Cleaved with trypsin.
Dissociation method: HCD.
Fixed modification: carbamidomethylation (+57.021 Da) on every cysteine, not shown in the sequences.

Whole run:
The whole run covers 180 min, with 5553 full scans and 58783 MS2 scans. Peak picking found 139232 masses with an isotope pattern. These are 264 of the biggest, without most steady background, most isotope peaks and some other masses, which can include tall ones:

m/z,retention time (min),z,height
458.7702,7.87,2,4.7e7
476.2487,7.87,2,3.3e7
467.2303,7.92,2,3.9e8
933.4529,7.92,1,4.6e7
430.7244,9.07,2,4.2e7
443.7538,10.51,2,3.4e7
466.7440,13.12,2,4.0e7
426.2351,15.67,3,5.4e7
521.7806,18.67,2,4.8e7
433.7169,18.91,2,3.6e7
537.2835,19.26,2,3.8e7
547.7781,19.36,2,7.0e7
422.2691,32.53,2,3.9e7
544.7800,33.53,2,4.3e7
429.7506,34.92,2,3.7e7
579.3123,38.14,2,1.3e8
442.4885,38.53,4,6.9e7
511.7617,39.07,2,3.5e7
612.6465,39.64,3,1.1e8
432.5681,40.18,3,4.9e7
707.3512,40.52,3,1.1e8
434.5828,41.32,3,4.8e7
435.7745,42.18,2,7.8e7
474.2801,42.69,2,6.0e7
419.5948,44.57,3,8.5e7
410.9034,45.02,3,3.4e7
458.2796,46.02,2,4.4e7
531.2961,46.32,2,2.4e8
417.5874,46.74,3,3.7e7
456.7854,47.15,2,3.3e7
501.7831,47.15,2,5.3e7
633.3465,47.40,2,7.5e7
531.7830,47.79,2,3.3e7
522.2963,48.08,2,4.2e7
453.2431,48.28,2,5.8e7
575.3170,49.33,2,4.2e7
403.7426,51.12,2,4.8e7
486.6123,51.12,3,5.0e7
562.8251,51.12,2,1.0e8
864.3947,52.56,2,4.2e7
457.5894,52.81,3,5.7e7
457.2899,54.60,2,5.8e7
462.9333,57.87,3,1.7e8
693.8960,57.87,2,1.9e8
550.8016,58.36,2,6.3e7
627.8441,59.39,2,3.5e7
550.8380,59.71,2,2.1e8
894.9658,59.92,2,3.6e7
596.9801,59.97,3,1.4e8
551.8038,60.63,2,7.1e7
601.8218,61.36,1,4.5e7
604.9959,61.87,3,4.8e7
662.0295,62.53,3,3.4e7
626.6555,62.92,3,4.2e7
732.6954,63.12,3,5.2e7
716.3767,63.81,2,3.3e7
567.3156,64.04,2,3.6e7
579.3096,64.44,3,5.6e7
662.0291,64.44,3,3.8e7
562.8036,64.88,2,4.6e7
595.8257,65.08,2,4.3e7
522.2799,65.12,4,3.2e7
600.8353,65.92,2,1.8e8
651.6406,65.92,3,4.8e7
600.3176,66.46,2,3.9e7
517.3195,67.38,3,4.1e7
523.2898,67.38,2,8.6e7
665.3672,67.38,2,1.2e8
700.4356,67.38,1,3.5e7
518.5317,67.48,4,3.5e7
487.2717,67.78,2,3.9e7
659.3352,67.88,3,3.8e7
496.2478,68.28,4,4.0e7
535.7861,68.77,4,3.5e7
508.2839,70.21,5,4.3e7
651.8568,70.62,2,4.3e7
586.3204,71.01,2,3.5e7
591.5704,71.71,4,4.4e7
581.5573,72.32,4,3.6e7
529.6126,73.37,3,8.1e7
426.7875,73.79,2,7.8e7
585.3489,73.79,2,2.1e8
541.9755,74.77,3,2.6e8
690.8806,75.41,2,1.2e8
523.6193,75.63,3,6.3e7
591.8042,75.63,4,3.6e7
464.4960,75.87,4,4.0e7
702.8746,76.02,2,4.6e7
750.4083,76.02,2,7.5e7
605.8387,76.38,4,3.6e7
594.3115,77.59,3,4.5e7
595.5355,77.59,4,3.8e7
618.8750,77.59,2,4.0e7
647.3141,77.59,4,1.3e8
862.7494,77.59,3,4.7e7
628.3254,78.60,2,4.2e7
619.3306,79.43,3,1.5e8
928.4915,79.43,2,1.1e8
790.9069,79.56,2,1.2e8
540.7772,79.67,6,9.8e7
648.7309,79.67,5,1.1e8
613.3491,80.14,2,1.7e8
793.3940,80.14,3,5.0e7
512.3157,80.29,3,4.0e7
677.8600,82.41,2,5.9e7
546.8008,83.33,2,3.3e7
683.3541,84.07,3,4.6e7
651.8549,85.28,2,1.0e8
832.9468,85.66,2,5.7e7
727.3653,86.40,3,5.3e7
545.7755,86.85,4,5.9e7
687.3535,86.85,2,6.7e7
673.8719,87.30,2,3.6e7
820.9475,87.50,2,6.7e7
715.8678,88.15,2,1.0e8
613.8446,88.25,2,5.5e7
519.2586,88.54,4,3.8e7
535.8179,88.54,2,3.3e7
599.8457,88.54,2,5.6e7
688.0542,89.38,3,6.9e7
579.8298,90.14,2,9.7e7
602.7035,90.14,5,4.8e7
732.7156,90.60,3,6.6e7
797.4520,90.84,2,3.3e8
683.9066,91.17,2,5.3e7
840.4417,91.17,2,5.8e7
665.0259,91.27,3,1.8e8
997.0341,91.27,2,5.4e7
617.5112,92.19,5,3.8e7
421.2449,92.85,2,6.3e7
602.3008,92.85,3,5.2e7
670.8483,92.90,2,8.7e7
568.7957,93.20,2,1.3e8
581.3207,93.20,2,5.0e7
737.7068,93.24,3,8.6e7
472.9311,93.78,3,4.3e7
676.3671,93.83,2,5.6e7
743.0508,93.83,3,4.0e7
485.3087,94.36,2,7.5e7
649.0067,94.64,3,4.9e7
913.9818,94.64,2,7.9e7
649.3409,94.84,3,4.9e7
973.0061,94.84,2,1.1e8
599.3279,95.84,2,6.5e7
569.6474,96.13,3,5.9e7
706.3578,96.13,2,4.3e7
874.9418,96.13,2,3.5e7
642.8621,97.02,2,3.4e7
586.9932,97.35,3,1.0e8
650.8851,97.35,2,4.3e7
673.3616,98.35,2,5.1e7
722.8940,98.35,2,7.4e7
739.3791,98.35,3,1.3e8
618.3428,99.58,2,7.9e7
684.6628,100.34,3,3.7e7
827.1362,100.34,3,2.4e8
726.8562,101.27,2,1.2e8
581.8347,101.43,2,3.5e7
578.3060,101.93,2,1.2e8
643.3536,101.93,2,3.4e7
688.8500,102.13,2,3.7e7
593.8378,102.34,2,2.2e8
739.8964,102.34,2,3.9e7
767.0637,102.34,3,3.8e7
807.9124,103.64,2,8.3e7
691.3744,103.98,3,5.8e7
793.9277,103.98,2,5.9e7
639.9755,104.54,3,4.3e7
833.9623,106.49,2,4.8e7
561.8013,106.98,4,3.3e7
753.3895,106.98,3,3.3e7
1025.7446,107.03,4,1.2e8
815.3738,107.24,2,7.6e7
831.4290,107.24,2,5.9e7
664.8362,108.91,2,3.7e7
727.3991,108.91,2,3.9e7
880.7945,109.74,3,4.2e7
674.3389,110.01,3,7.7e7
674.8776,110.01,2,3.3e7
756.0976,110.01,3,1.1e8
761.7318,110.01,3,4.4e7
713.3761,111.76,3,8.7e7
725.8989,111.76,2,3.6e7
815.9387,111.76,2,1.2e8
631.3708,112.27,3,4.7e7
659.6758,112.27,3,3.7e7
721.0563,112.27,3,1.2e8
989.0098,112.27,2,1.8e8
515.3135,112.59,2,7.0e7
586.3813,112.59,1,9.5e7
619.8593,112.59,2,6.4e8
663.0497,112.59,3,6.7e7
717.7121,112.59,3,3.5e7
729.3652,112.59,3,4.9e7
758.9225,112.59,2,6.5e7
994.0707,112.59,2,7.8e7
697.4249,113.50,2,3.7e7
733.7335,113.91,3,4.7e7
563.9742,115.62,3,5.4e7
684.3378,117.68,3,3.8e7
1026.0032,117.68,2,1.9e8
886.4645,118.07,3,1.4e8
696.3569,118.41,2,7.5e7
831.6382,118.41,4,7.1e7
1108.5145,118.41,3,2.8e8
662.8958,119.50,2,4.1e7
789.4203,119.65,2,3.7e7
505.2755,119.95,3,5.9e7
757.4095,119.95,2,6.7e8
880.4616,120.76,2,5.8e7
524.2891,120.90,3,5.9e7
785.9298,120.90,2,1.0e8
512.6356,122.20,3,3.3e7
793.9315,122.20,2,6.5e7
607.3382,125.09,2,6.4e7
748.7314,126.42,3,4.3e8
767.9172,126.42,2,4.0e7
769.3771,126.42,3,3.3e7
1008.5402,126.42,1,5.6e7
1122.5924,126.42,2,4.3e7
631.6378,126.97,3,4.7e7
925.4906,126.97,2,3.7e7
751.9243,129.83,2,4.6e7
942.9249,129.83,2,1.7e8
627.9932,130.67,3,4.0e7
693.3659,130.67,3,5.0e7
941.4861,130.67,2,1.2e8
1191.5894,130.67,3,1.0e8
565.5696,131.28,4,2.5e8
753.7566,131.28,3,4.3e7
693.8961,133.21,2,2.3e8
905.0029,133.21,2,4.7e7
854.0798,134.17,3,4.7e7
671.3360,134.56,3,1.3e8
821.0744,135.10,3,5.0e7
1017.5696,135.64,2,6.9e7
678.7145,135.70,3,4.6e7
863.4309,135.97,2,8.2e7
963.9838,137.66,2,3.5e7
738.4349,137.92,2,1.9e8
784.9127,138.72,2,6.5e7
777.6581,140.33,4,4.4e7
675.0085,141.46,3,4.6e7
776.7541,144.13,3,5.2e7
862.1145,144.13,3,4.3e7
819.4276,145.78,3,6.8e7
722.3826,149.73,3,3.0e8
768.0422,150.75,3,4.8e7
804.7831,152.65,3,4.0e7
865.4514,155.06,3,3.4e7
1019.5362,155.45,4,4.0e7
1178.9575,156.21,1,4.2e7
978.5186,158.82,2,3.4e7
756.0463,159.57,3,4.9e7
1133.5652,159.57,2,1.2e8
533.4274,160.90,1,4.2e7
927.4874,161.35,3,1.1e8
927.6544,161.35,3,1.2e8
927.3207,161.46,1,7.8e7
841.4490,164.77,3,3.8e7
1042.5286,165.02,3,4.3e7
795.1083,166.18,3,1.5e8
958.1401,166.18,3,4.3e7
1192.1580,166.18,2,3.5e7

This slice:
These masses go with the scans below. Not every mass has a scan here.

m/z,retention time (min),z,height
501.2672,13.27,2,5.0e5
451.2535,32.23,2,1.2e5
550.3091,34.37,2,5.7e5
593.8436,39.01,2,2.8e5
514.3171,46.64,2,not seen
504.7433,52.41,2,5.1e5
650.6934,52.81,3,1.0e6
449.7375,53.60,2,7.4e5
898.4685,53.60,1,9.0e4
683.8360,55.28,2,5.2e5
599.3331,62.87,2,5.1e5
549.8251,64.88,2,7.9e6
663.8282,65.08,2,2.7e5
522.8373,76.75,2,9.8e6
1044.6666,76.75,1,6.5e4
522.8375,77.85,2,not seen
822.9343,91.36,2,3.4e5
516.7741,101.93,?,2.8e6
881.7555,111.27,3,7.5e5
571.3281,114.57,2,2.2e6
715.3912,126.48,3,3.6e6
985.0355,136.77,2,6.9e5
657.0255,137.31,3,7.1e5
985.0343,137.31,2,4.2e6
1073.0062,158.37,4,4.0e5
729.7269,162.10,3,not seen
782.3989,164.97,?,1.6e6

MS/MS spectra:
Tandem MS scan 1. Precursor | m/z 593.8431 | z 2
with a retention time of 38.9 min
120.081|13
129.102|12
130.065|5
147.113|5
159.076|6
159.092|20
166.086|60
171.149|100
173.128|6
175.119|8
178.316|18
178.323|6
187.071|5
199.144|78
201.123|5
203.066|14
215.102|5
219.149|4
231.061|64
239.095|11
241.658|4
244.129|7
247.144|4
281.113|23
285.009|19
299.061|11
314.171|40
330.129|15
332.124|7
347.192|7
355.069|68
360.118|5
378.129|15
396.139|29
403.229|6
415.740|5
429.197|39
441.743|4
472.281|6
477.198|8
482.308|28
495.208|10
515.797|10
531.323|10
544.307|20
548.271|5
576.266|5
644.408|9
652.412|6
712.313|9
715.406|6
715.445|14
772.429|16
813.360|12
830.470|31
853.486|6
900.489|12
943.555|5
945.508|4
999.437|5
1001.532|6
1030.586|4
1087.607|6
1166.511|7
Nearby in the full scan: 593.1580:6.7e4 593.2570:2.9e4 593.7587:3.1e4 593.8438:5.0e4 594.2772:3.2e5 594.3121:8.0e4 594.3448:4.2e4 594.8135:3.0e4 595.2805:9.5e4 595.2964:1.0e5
Ions assigned: 830.47: y7, 544.31: y10^2, 715.45: y6, 129.10: a2, 531.32: y4, 515.80: y9^2, 644.41: y5, 175.12: y1, 244.13: b3, 403.23: y3, 472.28: y8^2, 1087.61: y10, 415.74: y7^2, 943.56: y8, 1030.59: y9
Proposed peptide: VGSIDAIKVER, near certain

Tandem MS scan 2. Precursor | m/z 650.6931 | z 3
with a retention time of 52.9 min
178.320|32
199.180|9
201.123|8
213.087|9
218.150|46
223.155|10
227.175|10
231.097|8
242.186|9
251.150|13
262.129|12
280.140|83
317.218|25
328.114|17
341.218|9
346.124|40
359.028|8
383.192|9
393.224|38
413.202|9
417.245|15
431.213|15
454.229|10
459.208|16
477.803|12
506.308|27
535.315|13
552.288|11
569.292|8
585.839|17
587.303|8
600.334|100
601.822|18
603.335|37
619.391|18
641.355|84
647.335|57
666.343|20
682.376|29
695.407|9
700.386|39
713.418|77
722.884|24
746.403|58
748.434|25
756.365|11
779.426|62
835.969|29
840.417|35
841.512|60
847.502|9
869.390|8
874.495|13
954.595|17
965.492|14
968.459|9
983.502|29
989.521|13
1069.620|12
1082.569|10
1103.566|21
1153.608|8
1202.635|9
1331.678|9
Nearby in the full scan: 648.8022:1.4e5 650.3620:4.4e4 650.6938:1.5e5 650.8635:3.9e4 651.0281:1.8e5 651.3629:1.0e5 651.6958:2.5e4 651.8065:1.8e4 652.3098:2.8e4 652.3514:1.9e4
Ions assigned: 280.14: b3, 779.43: y14^2, 746.40: y7, 647.34: y6, 218.15: y2, 393.22: b4, 603.34: y16^3, 835.97: y15^2, 506.31: b5, 748.43: b7, 722.88: y13^2, 1103.57: y10, 666.34: y12^2, 619.39: b6, 601.82: y11^2, 417.25: y4, 989.52: y9, 874.50: y8, 251.15: int. HI, 262.13: b3-H2O, 552.29: y10^2, 223.16: int. HI-CO, 227.18: int. IL, 1202.64: y11, 199.18: int. IL-CO, 847.50: b8, 213.09: int. TE-H2O, 1331.68: y12, 231.10: int. TE, 201.12: y2-NH3
Proposed peptide: AAHILIEVNDKVTEAQAK, near certain

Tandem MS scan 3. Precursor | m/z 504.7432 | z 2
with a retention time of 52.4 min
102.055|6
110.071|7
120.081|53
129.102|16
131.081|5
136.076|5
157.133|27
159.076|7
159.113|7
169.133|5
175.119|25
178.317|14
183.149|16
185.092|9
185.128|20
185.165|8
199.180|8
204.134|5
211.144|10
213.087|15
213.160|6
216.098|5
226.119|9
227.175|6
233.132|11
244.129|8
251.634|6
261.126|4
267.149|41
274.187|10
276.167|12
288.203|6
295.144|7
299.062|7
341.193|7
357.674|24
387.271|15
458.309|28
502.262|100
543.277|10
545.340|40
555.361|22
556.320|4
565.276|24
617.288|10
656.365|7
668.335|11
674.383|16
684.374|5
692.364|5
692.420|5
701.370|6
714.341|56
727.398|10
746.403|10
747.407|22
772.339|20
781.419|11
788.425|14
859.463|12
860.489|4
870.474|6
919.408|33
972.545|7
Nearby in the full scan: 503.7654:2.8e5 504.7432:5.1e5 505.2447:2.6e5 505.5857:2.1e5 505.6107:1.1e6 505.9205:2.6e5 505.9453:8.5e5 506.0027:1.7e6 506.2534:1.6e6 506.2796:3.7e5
Ions assigned: 502.26: y4, 714.34: y6, 120.08: immonium F, 267.15: a2, 175.12: y1, 357.67: y6^2, 276.17: y2, 617.29: y5, 295.14: b2, 102.06: immonium E, 251.63: y4^2
Proposed peptide: FFPDPETR, likely

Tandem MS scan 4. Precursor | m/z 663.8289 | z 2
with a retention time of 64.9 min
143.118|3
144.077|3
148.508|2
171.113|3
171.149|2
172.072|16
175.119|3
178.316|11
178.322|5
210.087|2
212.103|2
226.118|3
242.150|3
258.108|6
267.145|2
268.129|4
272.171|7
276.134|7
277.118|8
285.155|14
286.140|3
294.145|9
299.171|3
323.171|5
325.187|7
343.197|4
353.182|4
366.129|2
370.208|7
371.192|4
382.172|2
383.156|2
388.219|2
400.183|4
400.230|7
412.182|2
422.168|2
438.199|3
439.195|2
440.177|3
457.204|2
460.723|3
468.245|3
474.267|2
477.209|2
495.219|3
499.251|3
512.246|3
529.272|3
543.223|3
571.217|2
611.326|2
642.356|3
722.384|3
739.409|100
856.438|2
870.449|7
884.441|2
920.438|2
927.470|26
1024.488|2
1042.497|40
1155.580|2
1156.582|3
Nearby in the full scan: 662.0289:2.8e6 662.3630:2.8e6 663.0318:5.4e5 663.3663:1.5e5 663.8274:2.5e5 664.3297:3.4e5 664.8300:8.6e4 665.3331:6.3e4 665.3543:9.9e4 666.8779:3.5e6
Ions assigned: 739.41: y6, 1042.50: y9, 927.47: y8, 172.07: b2, 285.16: b3, 400.23: y3, 870.45: y7, 370.21: y6^2, 272.17: y2, 258.11: int. EQ, 353.18: int. LEQ-H2O, 268.13: b3-NH3, 371.19: int. LEQ, 400.18: b4, 171.11: int. GL, 529.27: y4, 512.25: y4-NH3, 440.18: b5-NH3, 642.36: y5, 144.08: a2, 143.12: int. GL-CO, 286.14: int. GLD, 226.12: int. QP, 722.38: y6-NH3, 468.25: int. PLEQ, 1156.58: y10 13C, 175.12: y1, 1155.58: y10, 267.15: b3-H2O, 383.16: b4-NH3, 439.20: b5-H2O, 382.17: b4-H2O, 457.20: b5, 571.22: b6-NH3, 1024.49: y9-H2O
Proposed peptide: NGLDGMPLEQPR, near certain

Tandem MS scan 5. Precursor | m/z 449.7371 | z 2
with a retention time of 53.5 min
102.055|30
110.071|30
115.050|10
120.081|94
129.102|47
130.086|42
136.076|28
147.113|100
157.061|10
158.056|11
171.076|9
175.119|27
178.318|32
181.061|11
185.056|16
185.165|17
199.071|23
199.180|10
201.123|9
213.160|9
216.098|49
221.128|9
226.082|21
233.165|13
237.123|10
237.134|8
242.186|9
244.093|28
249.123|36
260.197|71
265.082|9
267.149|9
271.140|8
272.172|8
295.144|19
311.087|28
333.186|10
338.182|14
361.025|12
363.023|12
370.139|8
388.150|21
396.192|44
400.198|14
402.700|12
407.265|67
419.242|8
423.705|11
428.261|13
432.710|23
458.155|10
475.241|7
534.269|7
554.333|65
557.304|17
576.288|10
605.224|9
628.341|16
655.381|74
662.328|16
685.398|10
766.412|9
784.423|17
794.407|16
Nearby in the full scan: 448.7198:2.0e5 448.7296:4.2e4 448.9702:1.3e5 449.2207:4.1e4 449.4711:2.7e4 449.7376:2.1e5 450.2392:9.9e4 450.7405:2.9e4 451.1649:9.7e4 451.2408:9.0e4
Ions assigned: 147.11: y1, 120.08: immonium F, 655.38: y5, 260.20: y2, 407.27: y3, 554.33: y4, 216.10: a2, 129.10: y1-H2O, 396.19: int. TFF, 130.09: y1-NH3, 249.12: int. TF, 102.06: immonium E, 244.09: b2, 226.08: b2-H2O, 295.14: int. FF, 784.42: y6, 221.13: int. TF-CO, 766.41: y6-H2O, 267.15: int. FF-CO, 242.19: y2-H2O
Proposed peptide: NETFFIK, near certain

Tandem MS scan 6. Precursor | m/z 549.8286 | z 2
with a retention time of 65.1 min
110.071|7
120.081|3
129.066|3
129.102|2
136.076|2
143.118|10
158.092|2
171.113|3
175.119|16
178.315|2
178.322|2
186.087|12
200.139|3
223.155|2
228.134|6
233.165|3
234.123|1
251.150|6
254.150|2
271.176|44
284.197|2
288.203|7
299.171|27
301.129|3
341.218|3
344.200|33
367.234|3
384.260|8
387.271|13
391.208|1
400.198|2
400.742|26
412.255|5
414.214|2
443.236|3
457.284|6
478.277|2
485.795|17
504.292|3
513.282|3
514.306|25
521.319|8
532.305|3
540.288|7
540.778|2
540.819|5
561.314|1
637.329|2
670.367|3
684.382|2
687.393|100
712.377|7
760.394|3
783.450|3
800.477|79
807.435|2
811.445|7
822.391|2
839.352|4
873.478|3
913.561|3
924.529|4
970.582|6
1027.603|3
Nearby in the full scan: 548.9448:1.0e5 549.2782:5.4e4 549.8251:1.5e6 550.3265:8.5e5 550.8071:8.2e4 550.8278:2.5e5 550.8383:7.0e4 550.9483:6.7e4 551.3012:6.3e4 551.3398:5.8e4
Ions assigned: 687.39: y5, 800.48: y6, 271.18: y2-NH3, 344.20: y5^2, 299.17: b4, 400.74: y6^2, 514.31: y9^2, 485.80: y8^2, 175.12: y1, 387.27: y3, 186.09: b3, 143.12: int. GI-CO, 384.26: a5, 811.45: b8, 110.07: immonium H, 288.20: y2, 712.38: b7, 251.15: int. LH, 457.28: y7^2, 228.13: int. GGI, 970.58: y8, 412.26: b5, 540.82: prec-H2O^2, 924.53: b9, 129.07: b2, 1027.60: y9, 670.37: y5-NH3, 913.56: y7, 341.22: int. GGIL, 171.11: int. GI, 783.45: y6-NH3, 301.13: int. HY, 513.28: int. LHYV, 284.20: int. GIL, 684.38: a7, 136.08: immonium Y, 223.16: int. LH-CO, 414.21: int. LHY, 400.20: int. HYV, 158.09: a3
Proposed peptide: AGGILHYVLR, very likely

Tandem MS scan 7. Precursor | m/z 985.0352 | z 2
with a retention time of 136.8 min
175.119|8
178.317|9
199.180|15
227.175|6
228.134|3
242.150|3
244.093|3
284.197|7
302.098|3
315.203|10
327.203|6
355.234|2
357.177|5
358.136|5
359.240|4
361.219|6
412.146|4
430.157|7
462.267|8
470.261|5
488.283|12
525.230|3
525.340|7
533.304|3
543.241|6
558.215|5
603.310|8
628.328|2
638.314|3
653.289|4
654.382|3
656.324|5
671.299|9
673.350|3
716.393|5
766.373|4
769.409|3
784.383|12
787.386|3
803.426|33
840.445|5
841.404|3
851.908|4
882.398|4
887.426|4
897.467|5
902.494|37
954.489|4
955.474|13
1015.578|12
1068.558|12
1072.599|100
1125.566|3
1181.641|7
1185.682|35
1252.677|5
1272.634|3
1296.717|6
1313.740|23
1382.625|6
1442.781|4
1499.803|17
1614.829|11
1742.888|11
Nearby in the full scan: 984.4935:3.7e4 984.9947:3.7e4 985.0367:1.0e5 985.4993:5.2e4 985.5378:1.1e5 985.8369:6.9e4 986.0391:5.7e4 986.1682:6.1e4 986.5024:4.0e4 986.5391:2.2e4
Ions assigned: 1072.60: y10, 902.49: y8, 1185.68: y11, 803.43: y7, 1313.74: y12, 1499.80: y14, 199.18: a2, 488.28: y4, 1015.58: y9, 784.38: b8, 1742.89: y17, 1614.83: y15, 603.31: y5, 175.12: y1, 284.20: b3, 430.16: int. DGEQ, 227.18: b2, 1296.72: y12-NH3, 897.47: b9, 716.39: y6, 656.32: b7, 357.18: int. IGAD, 470.26: b5, 766.37: b8-H2O, 1442.78: y13, 359.24: y3, 954.49: b10, 638.31: b7-H2O, 242.15: int. QI, 302.10: int. DGE, 244.09: int. GAD, 628.33: a7, 355.23: b4
Proposed peptide: LIGADGEQIGIVSIDEALR, near certain

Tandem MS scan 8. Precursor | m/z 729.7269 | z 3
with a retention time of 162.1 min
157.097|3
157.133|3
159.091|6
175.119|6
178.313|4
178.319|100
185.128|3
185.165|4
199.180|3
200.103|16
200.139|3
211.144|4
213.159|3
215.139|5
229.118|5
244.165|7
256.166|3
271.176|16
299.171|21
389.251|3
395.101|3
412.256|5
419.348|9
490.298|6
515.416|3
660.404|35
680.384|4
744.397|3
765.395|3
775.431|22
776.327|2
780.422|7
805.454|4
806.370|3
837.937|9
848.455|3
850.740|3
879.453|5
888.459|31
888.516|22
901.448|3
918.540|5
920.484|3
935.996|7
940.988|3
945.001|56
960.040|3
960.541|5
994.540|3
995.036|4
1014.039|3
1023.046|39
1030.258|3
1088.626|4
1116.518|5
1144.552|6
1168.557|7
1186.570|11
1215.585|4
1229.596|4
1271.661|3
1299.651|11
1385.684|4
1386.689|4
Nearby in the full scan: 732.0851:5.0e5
Ions assigned: 945.00: y17^2, 1023.05: y19^2, 660.40: y6, 888.46: y16^2, 775.43: y7, 888.52: y8, 299.17: b3, 271.18: a3, 200.10: b2, 1299.65: b12, 1186.57: b11, 837.94: y15^2, 936.00: y17-H2O^2, 1168.56: b11-H2O, 780.42: y14^2, 490.30: y4, 175.12: y1, 879.45: y16-H2O^2, 215.14: int. LT, 412.26: b4, 229.12: int. ID, 995.04: y18^2 13C, 185.17: int. VL-CO, 680.38: y12^2, 1088.63: y10, 389.25: y3, 1271.66: a12, 157.10: int. GV, 213.16: int. VL, 994.54: y18^2, 1014.04: y19-H2O^2
Proposed peptide: [Carbamyl]-VGVLTDAERDSIIDGLTTIR, likely

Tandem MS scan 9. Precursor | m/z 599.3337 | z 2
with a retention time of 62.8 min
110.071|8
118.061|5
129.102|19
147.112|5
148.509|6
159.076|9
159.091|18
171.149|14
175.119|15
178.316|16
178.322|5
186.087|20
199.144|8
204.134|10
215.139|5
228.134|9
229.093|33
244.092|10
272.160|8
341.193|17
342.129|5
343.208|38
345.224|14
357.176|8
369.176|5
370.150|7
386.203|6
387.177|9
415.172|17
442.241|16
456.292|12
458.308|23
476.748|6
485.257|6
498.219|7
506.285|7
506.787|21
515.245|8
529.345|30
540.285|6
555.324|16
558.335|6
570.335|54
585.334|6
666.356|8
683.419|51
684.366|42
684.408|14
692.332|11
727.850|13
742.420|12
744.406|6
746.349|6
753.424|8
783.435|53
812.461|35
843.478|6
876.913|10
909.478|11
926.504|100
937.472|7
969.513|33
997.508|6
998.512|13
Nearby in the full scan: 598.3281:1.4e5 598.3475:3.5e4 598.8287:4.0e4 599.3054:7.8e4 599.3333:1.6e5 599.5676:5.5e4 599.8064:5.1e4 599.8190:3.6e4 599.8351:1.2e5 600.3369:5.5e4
Ions assigned: 926.50: y8, 570.34: y5, 683.42: y6, 343.21: y3, 812.46: y7, 175.12: y1, 456.29: y4, 909.48: y8-NH3, 159.08: b2, 272.16: b3, 357.18: int. INE, 515.25: b5, 498.22: b5-NH3, 386.20: b4, 369.18: b4-NH3
Proposed peptide: TGINEINLPAR, near certain

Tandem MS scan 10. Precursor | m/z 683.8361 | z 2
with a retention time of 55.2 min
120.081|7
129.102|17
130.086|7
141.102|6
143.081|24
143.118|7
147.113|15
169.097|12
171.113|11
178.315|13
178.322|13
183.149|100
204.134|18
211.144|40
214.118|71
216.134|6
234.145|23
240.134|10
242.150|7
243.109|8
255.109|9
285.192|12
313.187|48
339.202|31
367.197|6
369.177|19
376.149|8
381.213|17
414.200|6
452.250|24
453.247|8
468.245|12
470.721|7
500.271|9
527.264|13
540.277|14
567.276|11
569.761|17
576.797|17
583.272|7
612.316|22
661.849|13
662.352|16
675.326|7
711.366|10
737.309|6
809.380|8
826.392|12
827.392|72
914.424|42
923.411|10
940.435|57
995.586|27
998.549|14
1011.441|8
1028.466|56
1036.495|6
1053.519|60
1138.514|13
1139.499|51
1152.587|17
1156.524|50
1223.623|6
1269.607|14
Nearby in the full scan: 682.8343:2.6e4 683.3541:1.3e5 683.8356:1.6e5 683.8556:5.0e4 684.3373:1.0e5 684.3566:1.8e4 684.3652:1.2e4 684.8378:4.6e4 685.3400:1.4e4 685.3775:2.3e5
Ions assigned: 183.15: a2, 827.39: y7, 1028.47: y9, 1139.50: y10-NH3, 1156.52: y10, 914.42: y8, 211.14: b2, 339.20: b3, 452.25: y4, 234.15: y2, 381.21: y3, 569.76: y10-H2O^2, 129.10: y1-H2O, 147.11: y1, 540.28: b5, 1269.61: y11, 1138.51: y10-H2O, 567.28: y5, 809.38: y7-H2O, 243.11: int. QN, 376.15: int. PYD, 1011.44: y9-NH3, 453.25: b4, 120.08: immonium F, 675.33: prec-NH3^2, 130.09: y1-NH3, 242.15: int. IQ, 216.13: y2-H2O, 414.20: y7^2
Proposed peptide: PIQNSPYDAFSK, near certain

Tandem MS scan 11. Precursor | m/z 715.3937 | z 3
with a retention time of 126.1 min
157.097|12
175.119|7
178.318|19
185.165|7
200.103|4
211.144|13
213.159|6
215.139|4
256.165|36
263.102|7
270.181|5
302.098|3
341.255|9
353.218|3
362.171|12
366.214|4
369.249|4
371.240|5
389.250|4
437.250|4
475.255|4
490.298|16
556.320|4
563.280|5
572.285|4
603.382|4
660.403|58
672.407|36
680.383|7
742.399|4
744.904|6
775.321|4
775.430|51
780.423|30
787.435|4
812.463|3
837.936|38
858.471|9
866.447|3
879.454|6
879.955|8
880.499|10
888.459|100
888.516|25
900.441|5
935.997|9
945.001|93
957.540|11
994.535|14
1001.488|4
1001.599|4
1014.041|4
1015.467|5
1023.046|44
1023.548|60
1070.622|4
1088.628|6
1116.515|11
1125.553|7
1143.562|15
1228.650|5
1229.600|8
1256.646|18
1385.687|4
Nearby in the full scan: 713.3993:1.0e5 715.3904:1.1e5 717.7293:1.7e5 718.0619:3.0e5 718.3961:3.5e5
Ions assigned: 888.46: y16^2, 945.00: y17^2, 1023.55: y19^2 13C, 660.40: y6, 775.43: y7, 1023.05: y19^2, 837.94: y15^2, 256.17: b3, 780.42: y14^2, 888.52: y8, 1256.65: b12, 490.30: y4, 1143.56: b11, 994.54: y18^2, 157.10: b2, 341.26: a4, 936.00: y17-H2O^2, 879.96: y16-H2O^2 13C, 175.12: y1, 1125.55: b11-H2O, 185.17: int. VL-CO, 680.38: y12^2, 879.45: y16-H2O^2, 1088.63: y10, 744.90: y13^2, 213.16: int. VL, 371.24: y3-H2O, 1228.65: a12, 563.28: b11-H2O^2, 270.18: int. GVL, 1070.62: y10-H2O, 369.25: b4, 572.29: b11^2, 1014.04: y19-H2O^2, 215.14: int. LT, 603.38: y5, 1001.60: y9, 389.25: y3
Proposed peptide: VGVLTDAERDSIIDGLTTIR, near certain

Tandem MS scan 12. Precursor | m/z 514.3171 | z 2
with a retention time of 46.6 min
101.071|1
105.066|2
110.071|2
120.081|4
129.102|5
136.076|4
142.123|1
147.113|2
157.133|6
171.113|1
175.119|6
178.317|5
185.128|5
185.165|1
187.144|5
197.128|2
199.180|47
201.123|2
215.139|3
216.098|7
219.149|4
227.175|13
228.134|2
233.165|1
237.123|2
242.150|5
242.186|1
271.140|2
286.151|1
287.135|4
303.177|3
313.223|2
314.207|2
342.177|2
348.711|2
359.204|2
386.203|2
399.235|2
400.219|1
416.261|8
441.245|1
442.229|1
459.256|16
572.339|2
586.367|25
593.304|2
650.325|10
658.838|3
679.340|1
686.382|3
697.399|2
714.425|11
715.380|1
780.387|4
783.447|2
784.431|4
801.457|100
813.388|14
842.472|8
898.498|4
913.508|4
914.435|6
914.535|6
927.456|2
Ions assigned: 801.46: y7, 199.18: a2, 586.37: y5, 227.18: b2, 714.43: y6, 416.26: y3, 216.10: int. SQ, 175.12: y1, 914.54: y8, 242.15: int. LQ, 287.14: int. SQA, 784.43: y7-NH3, 303.18: y2, 697.40: y6-NH3, 783.45: y7-H2O, 386.20: int. SQAV, 314.21: b3, 201.12: int. IS, 399.24: y3-NH3, 286.15: y2-NH3, 171.11: int. AV, 400.22: int. ISQA, 101.07: immonium Q
Proposed peptide: LISQAVLQR, near certain

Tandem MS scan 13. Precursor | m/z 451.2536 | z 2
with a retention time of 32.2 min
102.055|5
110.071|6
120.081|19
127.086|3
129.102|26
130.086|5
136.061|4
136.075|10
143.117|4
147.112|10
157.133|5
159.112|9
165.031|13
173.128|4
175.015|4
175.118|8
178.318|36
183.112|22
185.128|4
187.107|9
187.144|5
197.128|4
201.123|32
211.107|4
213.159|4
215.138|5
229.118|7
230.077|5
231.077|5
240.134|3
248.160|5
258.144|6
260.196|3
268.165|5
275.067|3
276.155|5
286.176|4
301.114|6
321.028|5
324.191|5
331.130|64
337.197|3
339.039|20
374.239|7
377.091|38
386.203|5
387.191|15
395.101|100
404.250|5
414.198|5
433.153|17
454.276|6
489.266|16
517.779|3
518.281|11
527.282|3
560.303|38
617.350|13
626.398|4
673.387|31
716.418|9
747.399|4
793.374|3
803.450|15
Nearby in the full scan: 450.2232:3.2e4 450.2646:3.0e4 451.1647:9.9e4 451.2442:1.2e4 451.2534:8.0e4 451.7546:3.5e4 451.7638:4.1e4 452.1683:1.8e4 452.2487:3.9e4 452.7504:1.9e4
Ions assigned: 560.30: y5, 201.12: a2, 673.39: y6, 129.10: y1-H2O, 489.27: y4, 147.11: y1, 374.24: y3, 229.12: b2, 301.11: int. ADN, 414.20: int. LADN, 102.06: a1, 130.09: y1-NH3, 324.19: b3-H2O, 211.11: b2-H2O, 260.20: y2, 337.20: y6^2
Proposed peptide: EVLADNLK, very likely
Apparently also in the isolation window: VSVVIEEK, 2+, precursor 451.76. Ions: 187.11: b2, 276.16: y2, 286.18: b3, 518.28: y4, 617.35: y5, 716.42: y6, 803.45: y7

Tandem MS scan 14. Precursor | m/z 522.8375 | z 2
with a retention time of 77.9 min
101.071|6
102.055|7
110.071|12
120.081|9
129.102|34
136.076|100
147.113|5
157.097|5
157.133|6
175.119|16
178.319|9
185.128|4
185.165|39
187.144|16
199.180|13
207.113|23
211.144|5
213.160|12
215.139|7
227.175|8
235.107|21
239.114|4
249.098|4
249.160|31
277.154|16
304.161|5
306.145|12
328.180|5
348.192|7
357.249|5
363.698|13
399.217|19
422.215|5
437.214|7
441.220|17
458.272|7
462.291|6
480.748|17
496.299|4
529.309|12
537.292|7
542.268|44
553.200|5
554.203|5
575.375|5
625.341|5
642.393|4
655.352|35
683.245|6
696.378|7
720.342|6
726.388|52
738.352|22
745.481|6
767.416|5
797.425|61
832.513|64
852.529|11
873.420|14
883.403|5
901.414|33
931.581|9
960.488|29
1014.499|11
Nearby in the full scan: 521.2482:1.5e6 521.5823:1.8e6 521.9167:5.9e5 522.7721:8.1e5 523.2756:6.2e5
Ions assigned: 832.51: y8, 185.17: a2, 129.10: y1-H2O, 213.16: b2, 931.58: y9, 745.48: y7, 462.29: y4, 147.11: y1, 575.38: y5
Proposed peptide: IVSGILTTLK, very likely
Apparently also in the isolation window: GVQHTTGGYLLYAALTHER, 4+, precursor 522.52. Ions: 157.10: b2, 175.12: y1, 304.16: y2, 422.22: b4, 441.22: y3, 542.27: y4, 655.35: y5, 726.39: y6, 738.35: b8, 797.43: y7, 901.41: b9, 960.49: y8, 1014.50: b10

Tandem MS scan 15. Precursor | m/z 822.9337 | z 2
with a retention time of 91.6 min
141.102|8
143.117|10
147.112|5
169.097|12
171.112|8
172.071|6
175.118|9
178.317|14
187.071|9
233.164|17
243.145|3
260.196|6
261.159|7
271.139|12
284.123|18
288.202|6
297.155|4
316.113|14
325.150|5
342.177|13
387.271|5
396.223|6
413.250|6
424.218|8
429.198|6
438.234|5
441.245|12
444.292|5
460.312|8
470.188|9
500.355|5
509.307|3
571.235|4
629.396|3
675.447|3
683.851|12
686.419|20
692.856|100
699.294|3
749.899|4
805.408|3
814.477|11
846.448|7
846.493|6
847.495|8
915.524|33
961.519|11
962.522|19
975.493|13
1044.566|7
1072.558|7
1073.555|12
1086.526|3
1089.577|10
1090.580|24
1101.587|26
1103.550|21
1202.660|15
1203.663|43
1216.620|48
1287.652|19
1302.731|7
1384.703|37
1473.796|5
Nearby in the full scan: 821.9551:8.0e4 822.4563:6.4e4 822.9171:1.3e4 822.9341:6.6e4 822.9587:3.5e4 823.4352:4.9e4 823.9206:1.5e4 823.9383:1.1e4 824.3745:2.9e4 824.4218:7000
Ions assigned: 692.86: y13^2, 1216.62: y11, 1384.70: y13, 915.52: y8, 1101.59: y10, 686.42: y6, 1287.65: y12, 284.12: int. PAD, 233.16: a2, 683.85: y13-H2O^2, 169.10: int. PA, 814.48: y7, 470.19: int. PADGE, 175.12: y1, 187.07: int. AD, 141.10: int. PA-CO, 1044.57: y9, 261.16: b2, 288.20: y2, 500.36: y4, 387.27: y3, 571.24: int. PADGET, 629.40: y5
Proposed peptide: FLPADGETQGELVLR, near certain

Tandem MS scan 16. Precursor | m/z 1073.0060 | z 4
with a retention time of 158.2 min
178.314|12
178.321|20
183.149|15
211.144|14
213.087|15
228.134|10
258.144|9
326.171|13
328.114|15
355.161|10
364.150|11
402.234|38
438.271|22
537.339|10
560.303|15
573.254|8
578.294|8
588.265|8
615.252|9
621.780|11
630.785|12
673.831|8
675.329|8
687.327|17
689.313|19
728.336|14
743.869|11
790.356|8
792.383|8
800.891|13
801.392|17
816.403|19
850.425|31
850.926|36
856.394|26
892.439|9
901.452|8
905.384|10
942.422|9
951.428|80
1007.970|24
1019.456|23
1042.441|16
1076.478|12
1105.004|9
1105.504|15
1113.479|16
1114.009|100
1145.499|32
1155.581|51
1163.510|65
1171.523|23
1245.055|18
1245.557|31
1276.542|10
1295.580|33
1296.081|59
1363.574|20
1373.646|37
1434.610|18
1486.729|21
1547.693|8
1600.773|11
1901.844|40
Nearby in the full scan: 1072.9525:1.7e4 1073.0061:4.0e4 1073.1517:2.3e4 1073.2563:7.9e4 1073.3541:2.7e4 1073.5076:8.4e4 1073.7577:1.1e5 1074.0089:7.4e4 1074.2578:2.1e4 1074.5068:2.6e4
Ions assigned: 1114.01: y21^2, 951.43: y18^2, 1163.51: b11, 1296.08: y24^2 13C, 1901.84: y18, 402.23: y4, 1373.65: b13, 850.93: b16^2 13C, 1295.58: y24^2, 1145.50: b11-H2O, 1245.56: y23^2 13C, 850.43: b16^2, 856.39: b8, 1007.97: y19^2, 1171.52: y22^2, 1019.46: b9, 438.27: int. PLLN, 1486.73: b14, 1363.57: y13, 1434.61: y14, 1245.06: y23^2, 687.33: b13^2, 801.39: b15^2 13C, 1113.48: y11, 1042.44: y10, 560.30: y6, 183.15: int. PL-CO, 328.11: int. DPD, 213.09: int. DP, 1105.50: y21-NH3^2, 728.34: b7, 211.14: int. PL, 800.89: b15^2, 326.17: int. PDI, 1076.48: b10, 630.79: b12^2, 743.87: b14^2, 364.15: int. TFD, 621.78: b12-H2O^2, 1600.77: b15, 228.13: int. LN, 537.34: int. PLLNV, 905.38: y9, 1276.54: y12, 355.16: int. PEQ, 892.44: b17-NH3^2, 615.25: b6, 942.42: y18-H2O^2, 1105.00: y21-H2O^2, 790.36: y8, 573.25: b11-H2O^2, 792.38: b15-NH3^2, 1547.69: y15, 675.33: y7
Proposed peptide: ASDFGHLQYGSPLLNVTFDPDIPEQLASYAHDDDGTPASK, near certain

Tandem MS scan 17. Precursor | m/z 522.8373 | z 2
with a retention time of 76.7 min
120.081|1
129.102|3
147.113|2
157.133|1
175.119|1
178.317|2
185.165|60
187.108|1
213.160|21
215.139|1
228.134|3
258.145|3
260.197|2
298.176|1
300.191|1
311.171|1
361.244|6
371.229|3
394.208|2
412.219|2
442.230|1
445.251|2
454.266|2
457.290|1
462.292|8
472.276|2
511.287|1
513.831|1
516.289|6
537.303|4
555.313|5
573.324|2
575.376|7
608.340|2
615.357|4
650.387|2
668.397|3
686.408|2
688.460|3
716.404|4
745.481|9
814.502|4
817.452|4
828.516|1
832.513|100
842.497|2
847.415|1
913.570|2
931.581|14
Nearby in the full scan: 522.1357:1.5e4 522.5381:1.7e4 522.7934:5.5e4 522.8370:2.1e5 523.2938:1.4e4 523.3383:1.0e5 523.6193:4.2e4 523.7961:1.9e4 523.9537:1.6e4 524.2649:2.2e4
Same precursor as scan 14. The peaks in common include that scan's b2, y1, y4, y5, y7, y8 and y9.
Ions assigned: 832.51: y8, 185.17: a2, 213.16: b2, 931.58: y9, 745.48: y7, 462.29: y4, 575.38: y5, 361.24: y3, 814.50: y8-H2O, 258.15: int. SGI, 371.23: int. SGIL, 688.46: y6, 129.10: y1-H2O, 147.11: y1, 913.57: y9-H2O, 260.20: y2, 300.19: b3, 187.11: int. VS, 215.14: int. LT, 457.29: y9-H2O^2, 513.83: prec-H2O^2
Proposed peptide: IVSGILTTLK, near certain

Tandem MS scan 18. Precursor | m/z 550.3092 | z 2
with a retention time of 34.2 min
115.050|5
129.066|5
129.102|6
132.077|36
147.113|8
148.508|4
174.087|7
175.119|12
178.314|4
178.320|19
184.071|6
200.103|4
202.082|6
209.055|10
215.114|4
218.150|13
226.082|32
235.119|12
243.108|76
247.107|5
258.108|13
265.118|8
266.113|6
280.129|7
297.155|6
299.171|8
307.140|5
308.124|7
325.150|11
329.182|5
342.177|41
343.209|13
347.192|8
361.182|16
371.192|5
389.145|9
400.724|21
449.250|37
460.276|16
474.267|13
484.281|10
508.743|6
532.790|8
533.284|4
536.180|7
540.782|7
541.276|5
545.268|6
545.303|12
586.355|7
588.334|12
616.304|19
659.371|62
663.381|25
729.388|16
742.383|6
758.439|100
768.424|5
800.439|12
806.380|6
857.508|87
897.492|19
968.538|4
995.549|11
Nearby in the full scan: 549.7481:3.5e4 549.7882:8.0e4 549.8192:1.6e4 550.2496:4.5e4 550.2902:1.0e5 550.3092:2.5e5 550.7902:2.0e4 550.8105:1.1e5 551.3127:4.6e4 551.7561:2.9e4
Ions assigned: 758.44: y7, 857.51: y8, 243.11: b2, 659.37: y6, 342.18: b3, 226.08: b2-NH3, 460.28: y4, 218.15: y2, 588.33: y5, 325.15: b3-NH3, 484.28: y9-H2O^2, 347.19: y3, 147.11: y1, 299.17: int. VAQ, 129.10: y1-H2O, 371.19: int. QLE, 329.18: y3-H2O, 200.10: int. AQ, 968.54: y9-NH3, 215.11: a2
Proposed peptide: NQVVAQLEAK, near certain

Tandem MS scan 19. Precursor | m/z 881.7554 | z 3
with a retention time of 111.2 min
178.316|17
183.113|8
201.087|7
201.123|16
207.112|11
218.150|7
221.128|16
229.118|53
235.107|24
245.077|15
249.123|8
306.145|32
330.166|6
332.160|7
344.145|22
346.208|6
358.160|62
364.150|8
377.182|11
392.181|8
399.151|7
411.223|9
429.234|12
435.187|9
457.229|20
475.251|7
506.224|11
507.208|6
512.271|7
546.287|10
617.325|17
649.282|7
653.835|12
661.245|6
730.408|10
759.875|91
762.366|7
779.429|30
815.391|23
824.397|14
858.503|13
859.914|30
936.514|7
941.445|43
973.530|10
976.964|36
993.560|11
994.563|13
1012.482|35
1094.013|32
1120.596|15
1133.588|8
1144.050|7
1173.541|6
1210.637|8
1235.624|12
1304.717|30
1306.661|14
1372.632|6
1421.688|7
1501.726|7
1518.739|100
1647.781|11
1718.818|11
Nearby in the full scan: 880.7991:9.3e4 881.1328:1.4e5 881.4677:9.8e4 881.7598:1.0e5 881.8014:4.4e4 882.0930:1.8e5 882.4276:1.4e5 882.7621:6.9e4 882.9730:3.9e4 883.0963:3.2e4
Ions assigned: 1518.74: y14, 759.88: y14^2, 358.16: b3, 229.12: b2, 941.45: y17^2, 976.96: y18^2, 1012.48: y19^2, 1094.01: y20^2, 306.15: int. YAA, 859.91: y16^2, 235.11: int. YA, 815.39: y15-H2O^2, 344.15: int. DEV, 457.23: b4, 617.33: y6, 201.12: a2, 245.08: int. DE, 1120.60: y10, 824.40: y15^2, 1306.66: y12, 858.50: y8, 1235.62: y11, 429.23: a4, 653.84: y12^2, 1647.78: y15, 377.18: int. AAYA, 207.11: int. YA-CO, 1718.82: y16, 506.22: int. DFDK, 973.53: y9, 730.41: y7, 546.29: y5, 435.19: int. AYAE, 364.15: int. YAE, 392.18: int. EVY, 1501.73: y14-NH3, 218.15: y2, 1421.69: y13, 475.25: y4, 201.09: int. AE, 762.37: b7, 399.15: int. PDAD, 330.17: a3, 346.21: y3, 507.21: int. DEVY, 661.25: int. PDADFD
Proposed peptide: LDEVYAAYAEPDADFDKLAAEQAK, near certain
Apparently also in the isolation window: TFTVTEKPEVIDASELTPAVTTYK, 3+, precursor 880.79. Ions: 249.12: b2, 411.22: y3, 512.27: y4, 779.43: y7, 993.56: y9

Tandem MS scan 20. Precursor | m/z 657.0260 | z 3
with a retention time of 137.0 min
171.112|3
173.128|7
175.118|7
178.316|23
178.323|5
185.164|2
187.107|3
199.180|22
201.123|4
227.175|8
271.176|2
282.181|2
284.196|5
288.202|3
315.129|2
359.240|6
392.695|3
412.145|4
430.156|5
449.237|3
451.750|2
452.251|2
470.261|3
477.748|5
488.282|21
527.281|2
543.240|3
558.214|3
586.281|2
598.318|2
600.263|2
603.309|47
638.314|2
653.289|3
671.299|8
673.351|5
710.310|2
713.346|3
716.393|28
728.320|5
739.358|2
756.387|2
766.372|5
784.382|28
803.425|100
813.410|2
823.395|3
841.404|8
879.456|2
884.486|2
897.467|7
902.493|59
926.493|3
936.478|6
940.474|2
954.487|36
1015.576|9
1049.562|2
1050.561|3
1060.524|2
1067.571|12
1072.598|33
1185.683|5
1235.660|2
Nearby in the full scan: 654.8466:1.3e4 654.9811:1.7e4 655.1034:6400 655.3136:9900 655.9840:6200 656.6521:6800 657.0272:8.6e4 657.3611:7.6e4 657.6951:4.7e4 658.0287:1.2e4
Same neutral mass as scan 7, at another charge and at about the same time. The peaks in common include scan 7's y4, y5, y6, y7, y8, y9, y10 and y11.
Ions assigned: 803.43: y7, 902.49: y8, 603.31: y5, 954.49: b10, 1072.60: y10, 784.38: b8, 716.39: y6, 199.18: a2, 488.28: y4, 1067.57: b11, 1015.58: y9, 227.18: b2, 175.12: y1, 897.47: b9, 173.13: int. SI-CO, 359.24: y3, 936.48: b10-H2O, 766.37: b8-H2O, 1185.68: y11, 284.20: b3, 430.16: int. DGEQ, 201.12: int. SI, 187.11: int. VS, 470.26: b5, 171.11: int. IG, 926.49: a10, 288.20: y2, 638.31: b7-H2O, 879.46: b9-H2O, 527.28: b6, 315.13: int. GEQ, 452.25: b5-H2O, 451.75: y8^2, 1235.66: b13-H2O, 271.18: y2-NH3, 1049.56: b11-H2O, 756.39: a8, 586.28: y5-NH3, 884.49: y8-H2O
Proposed peptide: LIGADGEQIGIVSIDEALR, near certain

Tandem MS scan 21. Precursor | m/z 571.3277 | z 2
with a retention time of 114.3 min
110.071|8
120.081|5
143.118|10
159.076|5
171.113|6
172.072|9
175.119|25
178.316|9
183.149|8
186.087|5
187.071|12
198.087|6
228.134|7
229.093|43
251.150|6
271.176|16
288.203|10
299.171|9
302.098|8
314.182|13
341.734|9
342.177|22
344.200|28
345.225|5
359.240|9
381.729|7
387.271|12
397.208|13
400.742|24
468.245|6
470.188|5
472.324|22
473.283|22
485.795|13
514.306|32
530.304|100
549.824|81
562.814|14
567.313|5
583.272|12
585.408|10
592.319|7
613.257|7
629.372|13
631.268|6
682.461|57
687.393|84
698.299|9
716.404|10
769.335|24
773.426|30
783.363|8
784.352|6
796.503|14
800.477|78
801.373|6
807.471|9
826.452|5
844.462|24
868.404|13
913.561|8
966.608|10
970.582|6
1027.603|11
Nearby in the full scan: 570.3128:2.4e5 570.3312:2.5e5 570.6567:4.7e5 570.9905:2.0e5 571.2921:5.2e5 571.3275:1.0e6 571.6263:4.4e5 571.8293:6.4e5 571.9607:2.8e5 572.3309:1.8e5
Against scan 6, this peptide measures about 43.00 Da heavier. Shared peaks include that scan's y5^2, y6, y6^2, y7, y8, y8^2, y9 and y9^2. Moved by the same mass: scan 6's b4 to 342.18.
Ions assigned: 687.39: y5, 800.48: y6, 229.09: b3, 514.31: y9^2, 344.20: y5^2, 175.12: y1, 400.74: y6^2, 342.18: b4, 271.18: y2-NH3, 562.81: prec-NH3^2, 485.80: y8^2, 314.18: a4, 387.27: y3, 1027.60: y9, 143.12: int. GI-CO, 288.20: y2, 172.07: b2, 913.56: y7, 110.07: immonium H, 592.32: b6, 228.13: int. GGI, 970.58: y8, 171.11: int. GI, 251.15: int. LH
Proposed peptide: [Carbamyl]-AGGILHYVLR, very likely

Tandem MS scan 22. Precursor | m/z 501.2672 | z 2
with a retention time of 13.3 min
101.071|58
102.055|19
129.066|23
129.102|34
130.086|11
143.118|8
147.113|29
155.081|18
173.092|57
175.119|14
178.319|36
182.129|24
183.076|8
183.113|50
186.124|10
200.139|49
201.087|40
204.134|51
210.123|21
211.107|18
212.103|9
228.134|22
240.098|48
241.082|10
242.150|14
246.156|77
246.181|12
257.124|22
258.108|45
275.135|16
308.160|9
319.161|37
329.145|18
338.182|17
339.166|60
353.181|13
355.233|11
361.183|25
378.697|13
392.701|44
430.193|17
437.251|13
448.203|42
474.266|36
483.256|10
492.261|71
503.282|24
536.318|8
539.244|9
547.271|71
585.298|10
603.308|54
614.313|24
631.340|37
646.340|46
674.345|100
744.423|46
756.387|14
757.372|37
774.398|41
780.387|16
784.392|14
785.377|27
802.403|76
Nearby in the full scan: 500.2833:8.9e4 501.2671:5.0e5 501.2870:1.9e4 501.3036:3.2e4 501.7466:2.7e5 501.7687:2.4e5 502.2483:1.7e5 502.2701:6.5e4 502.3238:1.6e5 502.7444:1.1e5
Ions assigned: 492.26: prec-H2O^2, 547.27: y5, 339.17: b3-NH3, 101.07: a1, 204.13: y2, 200.14: a2, 646.34: y6, 448.20: y4, 774.40: y7, 757.37: y7-NH3, 319.16: y3, 129.10: y1-H2O, 147.11: y1, 228.13: b2, 210.12: b2-H2O, 102.06: immonium E, 211.11: b2-NH3, 430.19: y4-H2O, 338.18: b3-H2O, 780.39: b7-H2O, 756.39: y7-H2O, 437.25: b4-H2O, 378.70: y7-H2O^2, 130.09: y1-NH3, 186.12: y2-H2O, 536.32: b5-H2O
Proposed peptide: QVQVVEDGK, near certain

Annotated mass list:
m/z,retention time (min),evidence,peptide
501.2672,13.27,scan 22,QVQVVEDGK
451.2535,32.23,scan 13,EVLADNLK
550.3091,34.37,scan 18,NQVVAQLEAK
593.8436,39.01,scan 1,VGSIDAIKVER
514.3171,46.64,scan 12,LISQAVLQR
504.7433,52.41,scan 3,FFPDPETR (uncertain)
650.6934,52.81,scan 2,AAHILIEVNDKVTEAQAK
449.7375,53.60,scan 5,NETFFIK
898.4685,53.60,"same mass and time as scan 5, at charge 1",NETFFIK
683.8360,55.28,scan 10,PIQNSPYDAFSK
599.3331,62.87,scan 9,TGINEINLPAR
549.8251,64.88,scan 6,AGGILHYVLR
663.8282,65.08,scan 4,NGLDGMPLEQPR
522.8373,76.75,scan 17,IVSGILTTLK
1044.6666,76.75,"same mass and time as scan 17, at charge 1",IVSGILTTLK
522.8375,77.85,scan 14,IVSGILTTLK
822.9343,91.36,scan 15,FLPADGETQGELVLR
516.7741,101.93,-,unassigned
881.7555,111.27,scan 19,LDEVYAAYAEPDADFDKLAAEQAK
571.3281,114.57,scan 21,[Carbamyl]-AGGILHYVLR
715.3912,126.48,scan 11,VGVLTDAERDSIIDGLTTIR
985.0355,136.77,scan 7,LIGADGEQIGIVSIDEALR
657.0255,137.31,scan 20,LIGADGEQIGIVSIDEALR
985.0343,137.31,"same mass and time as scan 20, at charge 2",LIGADGEQIGIVSIDEALR
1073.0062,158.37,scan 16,ASDFGHLQYGSPLLNVTFDPDIPEQLASYAHDDDGTPASK
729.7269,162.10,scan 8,[Carbamyl]-VGVLTDAERDSIIDGLTTIR (uncertain)
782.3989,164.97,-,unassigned